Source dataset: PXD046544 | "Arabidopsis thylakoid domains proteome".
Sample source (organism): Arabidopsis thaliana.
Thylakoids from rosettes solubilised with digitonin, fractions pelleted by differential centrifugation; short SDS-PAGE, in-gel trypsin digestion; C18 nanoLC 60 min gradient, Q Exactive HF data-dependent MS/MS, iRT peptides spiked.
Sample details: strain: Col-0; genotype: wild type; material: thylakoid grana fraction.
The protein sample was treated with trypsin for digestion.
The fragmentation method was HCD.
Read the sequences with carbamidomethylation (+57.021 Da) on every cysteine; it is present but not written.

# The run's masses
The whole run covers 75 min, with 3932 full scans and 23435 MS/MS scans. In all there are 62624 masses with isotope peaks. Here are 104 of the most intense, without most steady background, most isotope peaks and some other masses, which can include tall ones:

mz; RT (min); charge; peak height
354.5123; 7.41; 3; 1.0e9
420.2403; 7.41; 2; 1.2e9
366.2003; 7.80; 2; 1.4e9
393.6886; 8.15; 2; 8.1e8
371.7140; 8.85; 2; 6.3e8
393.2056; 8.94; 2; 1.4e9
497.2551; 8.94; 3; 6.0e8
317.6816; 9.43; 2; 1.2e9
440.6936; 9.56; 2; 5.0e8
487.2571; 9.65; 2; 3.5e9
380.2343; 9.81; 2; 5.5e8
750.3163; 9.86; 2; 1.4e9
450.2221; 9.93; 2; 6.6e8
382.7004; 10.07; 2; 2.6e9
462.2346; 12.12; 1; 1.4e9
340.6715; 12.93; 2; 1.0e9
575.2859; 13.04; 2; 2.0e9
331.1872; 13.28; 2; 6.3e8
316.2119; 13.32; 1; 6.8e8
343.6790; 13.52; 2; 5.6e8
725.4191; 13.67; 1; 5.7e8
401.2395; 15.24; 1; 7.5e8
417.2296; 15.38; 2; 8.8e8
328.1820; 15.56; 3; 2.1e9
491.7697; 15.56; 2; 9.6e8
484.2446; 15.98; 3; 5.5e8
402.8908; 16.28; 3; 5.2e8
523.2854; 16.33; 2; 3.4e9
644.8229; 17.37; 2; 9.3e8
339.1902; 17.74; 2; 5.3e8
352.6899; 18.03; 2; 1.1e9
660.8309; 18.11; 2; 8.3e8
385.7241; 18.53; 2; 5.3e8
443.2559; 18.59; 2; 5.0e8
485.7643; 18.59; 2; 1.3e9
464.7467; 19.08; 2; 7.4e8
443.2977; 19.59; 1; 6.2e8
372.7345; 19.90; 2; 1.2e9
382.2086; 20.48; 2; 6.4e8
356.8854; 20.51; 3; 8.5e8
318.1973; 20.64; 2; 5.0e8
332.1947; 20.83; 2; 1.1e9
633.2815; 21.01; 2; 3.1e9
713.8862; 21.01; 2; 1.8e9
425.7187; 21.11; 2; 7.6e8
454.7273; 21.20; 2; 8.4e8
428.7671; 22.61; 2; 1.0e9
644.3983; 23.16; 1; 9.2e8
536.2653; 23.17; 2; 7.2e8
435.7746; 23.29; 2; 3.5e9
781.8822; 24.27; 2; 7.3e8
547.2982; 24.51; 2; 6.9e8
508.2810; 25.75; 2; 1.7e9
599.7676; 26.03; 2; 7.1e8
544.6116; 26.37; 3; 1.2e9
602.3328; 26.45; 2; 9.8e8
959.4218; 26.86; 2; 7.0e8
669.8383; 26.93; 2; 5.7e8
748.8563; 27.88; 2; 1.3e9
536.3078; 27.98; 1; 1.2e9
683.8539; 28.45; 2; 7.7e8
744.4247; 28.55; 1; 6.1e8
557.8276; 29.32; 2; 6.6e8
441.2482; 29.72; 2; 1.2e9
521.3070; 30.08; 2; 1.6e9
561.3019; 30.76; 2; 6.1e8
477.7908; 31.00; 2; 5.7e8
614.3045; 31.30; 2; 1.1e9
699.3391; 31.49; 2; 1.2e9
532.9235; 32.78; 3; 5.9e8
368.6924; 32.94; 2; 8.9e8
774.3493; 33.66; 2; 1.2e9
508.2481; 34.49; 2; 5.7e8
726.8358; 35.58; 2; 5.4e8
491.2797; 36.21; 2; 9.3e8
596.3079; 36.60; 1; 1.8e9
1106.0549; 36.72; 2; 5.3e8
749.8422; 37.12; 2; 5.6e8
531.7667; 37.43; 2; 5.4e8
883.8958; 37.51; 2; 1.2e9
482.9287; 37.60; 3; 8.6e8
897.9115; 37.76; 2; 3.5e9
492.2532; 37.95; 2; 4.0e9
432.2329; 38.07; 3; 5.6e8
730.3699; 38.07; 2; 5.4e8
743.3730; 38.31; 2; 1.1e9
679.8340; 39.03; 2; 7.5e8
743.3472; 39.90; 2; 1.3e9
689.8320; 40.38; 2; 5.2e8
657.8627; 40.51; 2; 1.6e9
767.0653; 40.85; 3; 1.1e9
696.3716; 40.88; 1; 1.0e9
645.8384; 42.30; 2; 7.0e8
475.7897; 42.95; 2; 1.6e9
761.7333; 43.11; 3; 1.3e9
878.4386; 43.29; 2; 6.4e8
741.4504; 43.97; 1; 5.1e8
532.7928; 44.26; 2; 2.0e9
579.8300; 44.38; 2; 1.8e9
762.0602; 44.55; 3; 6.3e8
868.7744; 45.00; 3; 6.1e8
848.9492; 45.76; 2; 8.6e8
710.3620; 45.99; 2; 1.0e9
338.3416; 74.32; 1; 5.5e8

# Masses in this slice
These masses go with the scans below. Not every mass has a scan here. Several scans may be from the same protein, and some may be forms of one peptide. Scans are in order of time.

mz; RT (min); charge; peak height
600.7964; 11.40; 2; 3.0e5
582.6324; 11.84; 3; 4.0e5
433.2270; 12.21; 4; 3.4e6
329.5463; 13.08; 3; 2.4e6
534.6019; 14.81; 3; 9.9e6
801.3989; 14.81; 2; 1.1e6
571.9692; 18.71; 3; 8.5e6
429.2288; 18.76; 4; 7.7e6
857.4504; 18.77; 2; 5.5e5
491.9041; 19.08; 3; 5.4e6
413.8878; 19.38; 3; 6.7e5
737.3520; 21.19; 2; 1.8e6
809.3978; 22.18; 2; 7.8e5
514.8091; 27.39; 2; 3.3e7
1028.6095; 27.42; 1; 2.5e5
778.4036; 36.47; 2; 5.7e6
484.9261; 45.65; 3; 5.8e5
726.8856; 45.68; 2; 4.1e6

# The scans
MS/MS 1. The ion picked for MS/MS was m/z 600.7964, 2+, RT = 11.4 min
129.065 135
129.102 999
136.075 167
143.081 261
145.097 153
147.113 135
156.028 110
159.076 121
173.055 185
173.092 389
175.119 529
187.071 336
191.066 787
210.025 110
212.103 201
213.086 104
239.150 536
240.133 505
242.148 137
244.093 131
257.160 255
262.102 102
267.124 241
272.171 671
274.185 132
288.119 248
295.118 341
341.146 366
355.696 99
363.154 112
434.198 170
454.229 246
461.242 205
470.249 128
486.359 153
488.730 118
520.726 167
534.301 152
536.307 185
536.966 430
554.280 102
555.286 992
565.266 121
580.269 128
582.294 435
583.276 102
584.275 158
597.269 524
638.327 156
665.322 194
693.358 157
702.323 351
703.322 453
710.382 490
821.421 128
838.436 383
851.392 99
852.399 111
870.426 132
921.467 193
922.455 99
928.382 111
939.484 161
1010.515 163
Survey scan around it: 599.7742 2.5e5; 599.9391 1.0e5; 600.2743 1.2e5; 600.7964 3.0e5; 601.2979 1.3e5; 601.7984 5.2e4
Leading candidate: KQPDQLQTADG - 99%
Fragment assignments:
191.066	y2
262.102	y3
363.154	y4
257.160	b2
710.382	b6
355.696	b6 2+
838.436	b7
939.484	b8
470.249	b8 2+
1010.515	b9
173.055	y2-H2O
244.093	y3-H2O
239.150	b2-H2O
240.133	b2-NH3
580.269	b5-NH3
693.358	b6-NH3
821.421	b7-NH3
921.467	b8-H2O
922.455	b8-NH3
461.242	b8-H2O 2+
554.280	b10-H2O 2+
288.119	int TAD
341.146	int QPD
454.229	int PDQL

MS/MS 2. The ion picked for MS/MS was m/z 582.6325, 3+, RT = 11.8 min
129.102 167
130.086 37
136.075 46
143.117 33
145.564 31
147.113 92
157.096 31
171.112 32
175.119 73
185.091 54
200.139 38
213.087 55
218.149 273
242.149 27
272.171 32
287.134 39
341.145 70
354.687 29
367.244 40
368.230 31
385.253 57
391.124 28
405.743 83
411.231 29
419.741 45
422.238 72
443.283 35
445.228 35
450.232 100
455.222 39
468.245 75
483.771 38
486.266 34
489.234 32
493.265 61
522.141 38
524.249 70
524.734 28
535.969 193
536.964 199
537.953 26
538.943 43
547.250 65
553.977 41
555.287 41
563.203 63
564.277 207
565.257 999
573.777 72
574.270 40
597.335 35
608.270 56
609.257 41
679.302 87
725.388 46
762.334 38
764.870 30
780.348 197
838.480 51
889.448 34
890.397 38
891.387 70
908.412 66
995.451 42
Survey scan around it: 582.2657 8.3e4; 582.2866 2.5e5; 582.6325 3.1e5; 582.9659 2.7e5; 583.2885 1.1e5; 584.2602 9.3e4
Leading candidate: KKQPDQLQTADGW(diox)AK - 85%
Fragment assignments:
147.113	y1
218.149	y2
608.270	y5
679.302	y6
780.348	y7
908.412	y8
129.102	b2 2+
385.253	b3
597.335	b5
725.388	b6
838.480	b7
419.741	b7 2+
483.771	b8 2+
764.870	b13 2+
130.086	y1-NH3
200.139	y2-H2O
762.334	y7-H2O
890.397	y8-H2O
891.387	y8-NH3
367.244	b3-H2O
368.230	b3-NH3
354.687	b6-NH3 2+
411.231	b7-NH3 2+
341.145	int QPD
391.124	int DGW(diox)

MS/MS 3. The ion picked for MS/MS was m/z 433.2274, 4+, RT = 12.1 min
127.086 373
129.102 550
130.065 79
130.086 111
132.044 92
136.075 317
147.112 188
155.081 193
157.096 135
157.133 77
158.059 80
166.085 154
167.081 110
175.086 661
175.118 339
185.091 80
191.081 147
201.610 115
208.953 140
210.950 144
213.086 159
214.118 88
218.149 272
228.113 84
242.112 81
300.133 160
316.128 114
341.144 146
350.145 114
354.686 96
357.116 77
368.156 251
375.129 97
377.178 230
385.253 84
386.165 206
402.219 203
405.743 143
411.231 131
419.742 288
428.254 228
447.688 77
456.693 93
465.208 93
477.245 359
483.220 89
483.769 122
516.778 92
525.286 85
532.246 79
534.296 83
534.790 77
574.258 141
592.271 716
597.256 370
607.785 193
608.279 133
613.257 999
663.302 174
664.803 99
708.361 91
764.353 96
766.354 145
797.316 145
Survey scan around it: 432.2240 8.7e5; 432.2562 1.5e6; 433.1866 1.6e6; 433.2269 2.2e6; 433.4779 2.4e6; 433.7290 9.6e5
Against scan 2, the neutral mass is about 16.00 Da lighter. Shared peaks include scan 2's b2 2+, b3, b7 2+, b8 2+, y1 and y2. Shifted by that mass: scan 2's y5 to 592.271, y6 to 663.302, y7 to 764.353.
Leading candidate: KKQPDQLQTADGW(ox)AK - 75%
Fragment assignments:
147.112	y1
218.149	y2
477.245	y4
592.271	y5
663.302	y6
764.353	y7
129.102	b2 2+
385.253	b3
419.742	b7 2+
483.769	b8 2+
534.296	b9 2+
130.086	y1-NH3
574.258	y5-H2O
664.803	y12-NH3 2+
708.361	b6-NH3
354.686	b6-NH3 2+
411.231	b7-NH3 2+
525.286	b9-H2O 2+
341.144	int QPD
375.129	int DGW(ox)

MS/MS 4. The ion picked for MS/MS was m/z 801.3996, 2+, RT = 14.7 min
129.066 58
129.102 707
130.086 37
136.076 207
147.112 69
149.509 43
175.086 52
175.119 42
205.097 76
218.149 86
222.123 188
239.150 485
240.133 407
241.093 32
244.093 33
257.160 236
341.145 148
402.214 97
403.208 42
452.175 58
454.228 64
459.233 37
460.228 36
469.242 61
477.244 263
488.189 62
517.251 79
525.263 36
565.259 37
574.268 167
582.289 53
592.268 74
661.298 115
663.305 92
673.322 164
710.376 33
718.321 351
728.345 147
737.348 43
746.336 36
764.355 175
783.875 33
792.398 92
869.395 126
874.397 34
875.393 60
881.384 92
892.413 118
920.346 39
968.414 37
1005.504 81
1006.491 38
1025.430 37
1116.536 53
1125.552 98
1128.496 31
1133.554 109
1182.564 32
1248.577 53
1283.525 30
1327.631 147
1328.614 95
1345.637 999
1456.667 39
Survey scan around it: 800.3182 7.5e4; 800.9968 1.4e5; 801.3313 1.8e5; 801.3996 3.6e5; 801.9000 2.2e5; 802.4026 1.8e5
Relative to scan 1, this peptide measures about 401.21 Da heavier. Recurring here: that scan's b2 and b6. Moved by the same mass: that scan's y2 to 592.268 (y5 here), y3 to 663.305 (y6 here), y4 to 764.355 (y7 here).
Leading candidate: KQPDQLQTADGW(ox)AK - 90%
Fragment assignments:
147.112	y1
218.149	y2
477.244	y4
592.268	y5
663.305	y6
764.355	y7
892.413	y8
1005.504	y9
1133.554	y10
1248.577	y11
1345.637	y12
673.322	y12 2+
737.348	y13 2+
257.160	b2
469.242	b4
710.376	b6
1125.552	b10
1182.564	b11
728.345	b13 2+
129.102	y1-H2O
130.086	y1-NH3
402.214	y3-H2O
459.233	y4-H2O
574.268	y5-H2O
746.336	y7-H2O
874.397	y8-H2O
875.393	y8-NH3
1116.536	y10-NH3
1327.631	y12-H2O
1328.614	y12-NH3
1456.667	y13-NH3
239.150	b2-H2O
240.133	b2-NH3
792.398	precursor-H2O 2+
244.093	int DQ
341.145	int QPD
454.228	int PDQL
582.289	int PDQLQ

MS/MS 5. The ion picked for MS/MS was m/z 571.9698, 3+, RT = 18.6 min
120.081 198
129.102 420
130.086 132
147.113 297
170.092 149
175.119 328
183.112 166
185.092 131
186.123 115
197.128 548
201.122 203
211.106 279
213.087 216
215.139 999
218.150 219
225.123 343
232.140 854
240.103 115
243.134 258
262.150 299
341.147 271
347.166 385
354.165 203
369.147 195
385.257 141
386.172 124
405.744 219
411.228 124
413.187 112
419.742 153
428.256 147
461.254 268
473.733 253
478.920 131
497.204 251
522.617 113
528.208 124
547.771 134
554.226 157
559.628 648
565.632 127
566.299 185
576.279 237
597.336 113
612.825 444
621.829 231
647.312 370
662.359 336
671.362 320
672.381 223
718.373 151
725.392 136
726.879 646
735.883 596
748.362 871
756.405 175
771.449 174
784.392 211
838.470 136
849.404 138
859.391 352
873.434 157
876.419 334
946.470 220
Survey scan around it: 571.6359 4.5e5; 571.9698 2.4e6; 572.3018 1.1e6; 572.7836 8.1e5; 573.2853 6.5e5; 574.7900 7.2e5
Relative to scan 2, this peptide measures about 31.99 Da lighter. Shared peaks include that scan's b2 2+, b3, b5, b6, b7, b7 2+, y1 and y2. Moved by the same mass: that scan's y5 to 576.279, y6 to 647.312, y7 to 748.362, y8 to 876.419.
Leading candidate: KKQPDQLQTADGWAK - 99%
Fragment assignments:
147.113	y1
218.150	y2
461.254	y4
576.279	y5
647.312	y6
748.362	y7
876.419	y8
129.102	b2 2+
385.257	b3
597.336	b5
725.392	b6
838.470	b7
419.742	b7 2+
784.392	b14 2+
130.086	y1-NH3
201.122	y2-NH3
859.391	y8-NH3
411.228	b7-NH3 2+
566.299	precursor-NH3 3+
341.147	int QPD

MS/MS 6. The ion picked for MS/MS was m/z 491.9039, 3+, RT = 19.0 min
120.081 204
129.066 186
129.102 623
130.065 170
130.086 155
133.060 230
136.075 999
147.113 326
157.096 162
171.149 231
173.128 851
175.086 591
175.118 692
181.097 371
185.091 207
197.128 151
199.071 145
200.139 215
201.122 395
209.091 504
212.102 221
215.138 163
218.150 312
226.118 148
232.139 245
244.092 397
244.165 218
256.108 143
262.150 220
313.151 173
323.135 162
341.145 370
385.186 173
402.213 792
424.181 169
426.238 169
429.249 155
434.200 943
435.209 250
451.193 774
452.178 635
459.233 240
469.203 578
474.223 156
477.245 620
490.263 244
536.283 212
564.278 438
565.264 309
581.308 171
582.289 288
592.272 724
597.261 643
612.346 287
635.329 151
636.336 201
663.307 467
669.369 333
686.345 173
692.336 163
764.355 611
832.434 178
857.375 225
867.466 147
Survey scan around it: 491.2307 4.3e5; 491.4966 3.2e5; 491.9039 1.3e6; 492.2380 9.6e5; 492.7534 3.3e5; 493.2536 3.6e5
Relative to scan 4, this peptide measures about 128.09 Da lighter. The peaks in common include scan 4's y1, y2, y4, y5, y6 and y7. Moved by the same mass: that scan's b4 to 341.145 (b3 here), b6 to 582.289 (b5 here).
Leading candidate: QPDQLQTADGW(ox)AK - 75%
Fragment assignments:
147.113	y1
218.150	y2
477.245	y4
592.272	y5
663.307	y6
764.355	y7
226.118	b2
341.145	b3
469.203	b4
582.289	b5
129.102	y1-H2O
130.086	y1-NH3
200.139	y2-H2O
201.122	y2-NH3
402.213	y3-H2O
459.233	y4-H2O
209.091	b2-NH3
323.135	b3-H2O
451.193	b4-H2O
452.178	b4-NH3
564.278	b5-H2O
565.264	b5-NH3
692.336	b6-H2O
313.151	a3
244.092	int ADG

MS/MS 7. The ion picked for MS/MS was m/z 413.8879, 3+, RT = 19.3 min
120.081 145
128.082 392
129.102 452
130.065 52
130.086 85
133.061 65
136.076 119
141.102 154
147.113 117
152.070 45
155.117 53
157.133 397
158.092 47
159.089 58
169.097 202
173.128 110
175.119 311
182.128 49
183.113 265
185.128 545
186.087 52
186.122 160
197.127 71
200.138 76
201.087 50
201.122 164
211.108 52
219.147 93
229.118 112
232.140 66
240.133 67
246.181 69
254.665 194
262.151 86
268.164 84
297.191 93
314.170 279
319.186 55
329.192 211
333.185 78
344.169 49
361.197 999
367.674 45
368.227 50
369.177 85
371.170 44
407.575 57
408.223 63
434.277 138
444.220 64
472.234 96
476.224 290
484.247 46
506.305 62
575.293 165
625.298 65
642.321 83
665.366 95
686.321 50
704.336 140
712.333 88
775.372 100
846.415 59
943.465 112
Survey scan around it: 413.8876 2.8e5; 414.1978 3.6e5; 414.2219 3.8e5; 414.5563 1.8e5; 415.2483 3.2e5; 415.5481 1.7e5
Leading candidate: PAKPAAEVDWR - 99%
Fragment assignments:
175.119	y1
361.197	y2
476.224	y3
575.293	y4
704.336	y5
775.372	y6
846.415	y7
943.465	y8
472.234	y8 2+
169.097	b2
297.191	b3
665.366	b7
333.185	b7 2+
158.092	y1-NH3
344.169	y2-NH3
686.321	y5-H2O
141.102	a2
240.133	int PAA
368.227	int AKPA
369.177	int PAAE
159.089	imm(W)

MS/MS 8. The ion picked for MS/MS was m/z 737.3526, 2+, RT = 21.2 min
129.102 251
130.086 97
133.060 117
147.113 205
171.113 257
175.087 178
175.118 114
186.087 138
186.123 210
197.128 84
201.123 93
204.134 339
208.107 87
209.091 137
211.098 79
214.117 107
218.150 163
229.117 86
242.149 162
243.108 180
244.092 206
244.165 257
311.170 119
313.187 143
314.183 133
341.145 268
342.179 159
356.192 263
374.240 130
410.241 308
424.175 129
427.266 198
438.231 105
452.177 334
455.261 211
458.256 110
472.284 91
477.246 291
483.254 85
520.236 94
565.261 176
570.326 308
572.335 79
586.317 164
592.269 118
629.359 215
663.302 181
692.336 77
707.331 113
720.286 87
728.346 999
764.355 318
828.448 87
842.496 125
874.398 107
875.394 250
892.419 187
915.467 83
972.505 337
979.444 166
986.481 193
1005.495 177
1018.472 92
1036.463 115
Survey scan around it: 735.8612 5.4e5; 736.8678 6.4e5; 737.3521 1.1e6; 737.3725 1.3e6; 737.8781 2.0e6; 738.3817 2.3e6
Relative to scan 4, the neutral mass is about 128.09 Da lighter. Shared peaks include that scan's y1, y2, y4, y5, y6, y7, y8 and y9. Moved by the same mass: that scan's b4 to 341.145 (b3 here).
Leading candidate: QPDQLQTADGW(ox)AK - 75%
Fragment assignments:
147.113	y1
218.150	y2
477.246	y4
592.269	y5
663.302	y6
764.355	y7
892.419	y8
1005.495	y9
341.145	b3
129.102	y1-H2O
130.086	y1-NH3
201.123	y2-NH3
874.398	y8-H2O
875.394	y8-NH3
208.107	b2-H2O
209.091	b2-NH3
452.177	b4-NH3
565.261	b5-NH3
692.336	b6-H2O
979.444	b9-H2O
1036.463	b10-H2O
728.346	precursor-H2O 2+
244.092	int ADG

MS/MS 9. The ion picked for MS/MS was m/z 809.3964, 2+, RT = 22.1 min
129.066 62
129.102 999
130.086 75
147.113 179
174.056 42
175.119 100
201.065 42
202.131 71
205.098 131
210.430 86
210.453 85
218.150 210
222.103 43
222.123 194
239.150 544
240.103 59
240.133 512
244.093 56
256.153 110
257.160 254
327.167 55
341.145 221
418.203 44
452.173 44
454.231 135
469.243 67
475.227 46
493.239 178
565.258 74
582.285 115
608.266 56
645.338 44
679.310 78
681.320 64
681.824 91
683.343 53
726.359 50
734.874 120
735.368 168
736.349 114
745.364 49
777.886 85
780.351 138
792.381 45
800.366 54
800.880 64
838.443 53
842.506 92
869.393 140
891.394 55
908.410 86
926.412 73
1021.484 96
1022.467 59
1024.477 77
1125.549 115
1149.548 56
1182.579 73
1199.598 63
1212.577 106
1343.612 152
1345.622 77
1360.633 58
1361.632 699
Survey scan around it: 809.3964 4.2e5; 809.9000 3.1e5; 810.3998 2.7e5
Relative to scan 2, this peptide measures about 128.10 Da lighter. The peaks in common include that scan's y1, y2, y5, y6, y7 and y8. Moved by the same mass: scan 2's b3 to 257.160 (b2 here), b5 to 469.243 (b4 here).
Leading candidate: KQPDQLQTADGW(diox)AK - 90%
Fragment assignments:
147.113	y1
218.150	y2
493.239	y4
608.266	y5
679.310	y6
780.351	y7
908.410	y8
1021.484	y9
1149.548	y10
1361.632	y12
681.320	y12 2+
745.364	y13 2+
257.160	b2
469.243	b4
838.443	b7
1125.549	b10
1182.579	b11
736.349	b13 2+
129.102	y1-H2O
130.086	y1-NH3
475.227	y4-H2O
891.394	y8-NH3
1343.612	y12-H2O
239.150	b2-H2O
240.133	b2-NH3
800.880	precursor-NH3 2+
244.093	int DQ
341.145	int QPD
454.231	int PDQL
582.285	int PDQLQ
681.824	y12 2+ isotope

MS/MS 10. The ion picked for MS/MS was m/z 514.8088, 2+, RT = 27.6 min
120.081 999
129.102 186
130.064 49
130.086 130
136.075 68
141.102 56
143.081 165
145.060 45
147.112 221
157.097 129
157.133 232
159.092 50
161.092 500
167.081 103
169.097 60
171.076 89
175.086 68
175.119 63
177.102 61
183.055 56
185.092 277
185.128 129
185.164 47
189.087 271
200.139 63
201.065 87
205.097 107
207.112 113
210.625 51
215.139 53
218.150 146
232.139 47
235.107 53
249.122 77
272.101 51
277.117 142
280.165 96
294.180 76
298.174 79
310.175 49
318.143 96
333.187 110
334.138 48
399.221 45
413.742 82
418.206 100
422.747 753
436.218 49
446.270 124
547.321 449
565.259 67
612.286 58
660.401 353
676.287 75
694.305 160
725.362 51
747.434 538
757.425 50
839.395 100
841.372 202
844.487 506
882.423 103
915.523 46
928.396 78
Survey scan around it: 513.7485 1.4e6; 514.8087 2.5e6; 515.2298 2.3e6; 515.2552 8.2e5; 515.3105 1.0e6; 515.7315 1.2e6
Leading candidate: IAPSLTLTGR - 99%
Fragment assignments:
175.119	y1
232.139	y2
333.187	y3
446.270	y4
547.321	y5
660.401	y6
747.434	y7
844.487	y8
422.747	y8 2+
915.523	y9
185.128	b2
413.742	y8-H2O 2+
157.133	a2
280.165	int PSL-H2O
298.174	int PSL
399.221	int PSLT

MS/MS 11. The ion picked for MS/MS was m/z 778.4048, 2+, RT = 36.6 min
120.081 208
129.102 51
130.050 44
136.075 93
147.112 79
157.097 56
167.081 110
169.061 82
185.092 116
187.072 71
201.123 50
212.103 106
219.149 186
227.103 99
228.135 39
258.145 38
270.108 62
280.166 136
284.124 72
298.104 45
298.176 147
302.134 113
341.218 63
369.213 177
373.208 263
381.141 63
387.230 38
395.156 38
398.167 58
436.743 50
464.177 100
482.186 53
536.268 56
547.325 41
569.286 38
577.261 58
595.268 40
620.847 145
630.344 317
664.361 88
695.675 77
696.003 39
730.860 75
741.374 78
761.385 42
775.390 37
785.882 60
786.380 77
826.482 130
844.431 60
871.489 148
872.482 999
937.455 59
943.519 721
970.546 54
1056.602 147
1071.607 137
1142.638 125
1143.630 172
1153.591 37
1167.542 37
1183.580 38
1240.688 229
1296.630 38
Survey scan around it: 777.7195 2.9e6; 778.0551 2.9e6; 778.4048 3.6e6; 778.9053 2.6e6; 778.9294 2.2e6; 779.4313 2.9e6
Leading candidate: EGEPSIAPS(fo)LTLTGR - 80%
Fragment assignments:
547.325	y5
872.482	y8
436.743	y8 2+
943.519	y9
1056.602	y10
1143.630	y11
1240.688	y12
620.847	y12 2+
187.072	b2
169.061	b2-H2O
298.104	b3-H2O
395.156	b4-H2O
482.186	b5-H2O
595.268	b6-H2O
280.166	int PSI-H2O
284.124	int GEP
298.176	int PSI
369.213	int PSIA
373.208	int TLTG

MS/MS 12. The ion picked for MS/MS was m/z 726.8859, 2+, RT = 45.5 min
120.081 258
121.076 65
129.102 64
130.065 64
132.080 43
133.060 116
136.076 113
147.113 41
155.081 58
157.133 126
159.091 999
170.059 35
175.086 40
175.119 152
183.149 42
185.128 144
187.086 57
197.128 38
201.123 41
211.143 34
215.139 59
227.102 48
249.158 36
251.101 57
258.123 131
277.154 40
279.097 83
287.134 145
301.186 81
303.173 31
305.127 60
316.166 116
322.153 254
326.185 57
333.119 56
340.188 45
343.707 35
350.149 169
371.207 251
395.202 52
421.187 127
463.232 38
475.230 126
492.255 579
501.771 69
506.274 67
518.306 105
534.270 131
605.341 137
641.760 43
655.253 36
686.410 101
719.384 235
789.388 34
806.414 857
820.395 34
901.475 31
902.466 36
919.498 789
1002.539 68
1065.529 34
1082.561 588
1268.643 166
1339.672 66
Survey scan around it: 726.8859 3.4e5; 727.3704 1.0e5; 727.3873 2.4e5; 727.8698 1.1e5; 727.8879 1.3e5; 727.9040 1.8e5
Leading candidate: IAWYLSNLPGYR - 99%
Fragment assignments:
175.119	y1
395.202	y3
492.255	y4
605.341	y5
719.384	y6
806.414	y7
919.498	y8
1082.561	y9
1268.643	y10
1339.672	y11
185.128	b2
371.207	b3
534.270	b4
475.230	y4-NH3
789.388	y7-NH3
902.466	y8-NH3
1065.529	y9-NH3
157.133	a2
506.274	a4
155.081	int PG
183.149	int LP-CO
201.123	int LS
211.143	int LP
249.158	int YL-CO
258.123	int AW
277.154	int YL
322.153	int WY-CO
350.149	int WY
421.187	int AWY
463.232	int WYL
136.076	imm(Y)
159.091	imm(W)

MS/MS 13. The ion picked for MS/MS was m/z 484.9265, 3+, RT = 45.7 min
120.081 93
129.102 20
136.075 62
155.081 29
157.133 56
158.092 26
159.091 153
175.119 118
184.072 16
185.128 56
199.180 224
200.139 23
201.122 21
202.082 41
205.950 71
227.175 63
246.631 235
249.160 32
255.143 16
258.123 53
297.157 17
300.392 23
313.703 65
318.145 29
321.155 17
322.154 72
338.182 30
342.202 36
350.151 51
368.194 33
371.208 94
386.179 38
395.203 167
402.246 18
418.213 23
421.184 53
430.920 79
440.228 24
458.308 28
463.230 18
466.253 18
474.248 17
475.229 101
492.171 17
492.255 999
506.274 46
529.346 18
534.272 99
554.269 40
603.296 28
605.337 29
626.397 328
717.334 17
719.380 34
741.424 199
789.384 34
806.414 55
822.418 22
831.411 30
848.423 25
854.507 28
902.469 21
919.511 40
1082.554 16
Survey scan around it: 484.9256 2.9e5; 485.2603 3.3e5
The same neutral mass as scan 12, in a different charge state and at about the same time. Shared peaks include scan 12's y1, y3, y4, y5, y6, y7, y8 and y9.
Leading candidate: IAWYLSNLPGYR - 99%
Fragment assignments:
175.119	y1
338.182	y2
395.203	y3
492.255	y4
246.631	y4 2+
605.337	y5
719.380	y6
806.414	y7
919.511	y8
1082.554	y9
185.128	b2
371.208	b3
534.272	b4
848.423	b7
158.092	y1-NH3
321.155	y2-NH3
474.248	y4-H2O
475.229	y4-NH3
789.384	y7-NH3
902.469	y8-NH3
831.411	b7-NH3
157.133	a2
506.274	a4
155.081	int PG
184.072	int SN-H2O
201.122	int LS
202.082	int SN
258.123	int AW
318.145	int PGY
322.154	int WY-CO
350.151	int WY
421.184	int AWY
463.230	int WYL
136.075	imm(Y)
159.091	imm(W)

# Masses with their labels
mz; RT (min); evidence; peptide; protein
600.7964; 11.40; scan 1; KQPDQLQTADG; PSAL
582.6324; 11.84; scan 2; KKQPDQLQTADGW(diox)AK; PSAL
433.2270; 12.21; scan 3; KKQPDQLQTADGW(ox)AK (uncertain); PSAL, if the peptide is right
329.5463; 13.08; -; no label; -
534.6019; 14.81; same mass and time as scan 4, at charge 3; KQPDQLQTADGW(ox)AK; PSAL
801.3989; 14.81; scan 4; KQPDQLQTADGW(ox)AK; PSAL
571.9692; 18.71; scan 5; KKQPDQLQTADGWAK; PSAL
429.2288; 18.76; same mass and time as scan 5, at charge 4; KKQPDQLQTADGWAK; PSAL
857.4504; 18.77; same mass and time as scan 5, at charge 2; KKQPDQLQTADGWAK; PSAL
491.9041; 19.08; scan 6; QPDQLQTADGW(ox)AK (uncertain); PSAL, if the peptide is right
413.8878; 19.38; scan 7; PAKPAAEVDWR; At4g27700
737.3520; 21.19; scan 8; QPDQLQTADGW(ox)AK (uncertain); PSAL, if the peptide is right
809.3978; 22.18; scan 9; KQPDQLQTADGW(diox)AK; PSAL
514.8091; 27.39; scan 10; IAPSLTLTGR; PSAL
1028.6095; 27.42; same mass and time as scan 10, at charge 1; IAPSLTLTGR; PSAL
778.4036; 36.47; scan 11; EGEPSIAPS(fo)LTLTGR (uncertain); PSAL, if the peptide is right
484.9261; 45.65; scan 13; IAWYLSNLPGYR; PSAL
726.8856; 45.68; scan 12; IAWYLSNLPGYR; PSAL

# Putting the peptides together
- Scans 1, 2, 4, 5, 9, 10, 12 and 13: 5 peptides of Photosystem I reaction center subunit XI, chloroplastic (PSAL, Q9SUI4). These scans cover residues 84-95 and 165-189 of its 219 residues. Scans 3, 6, 8 and 11 may belong here too.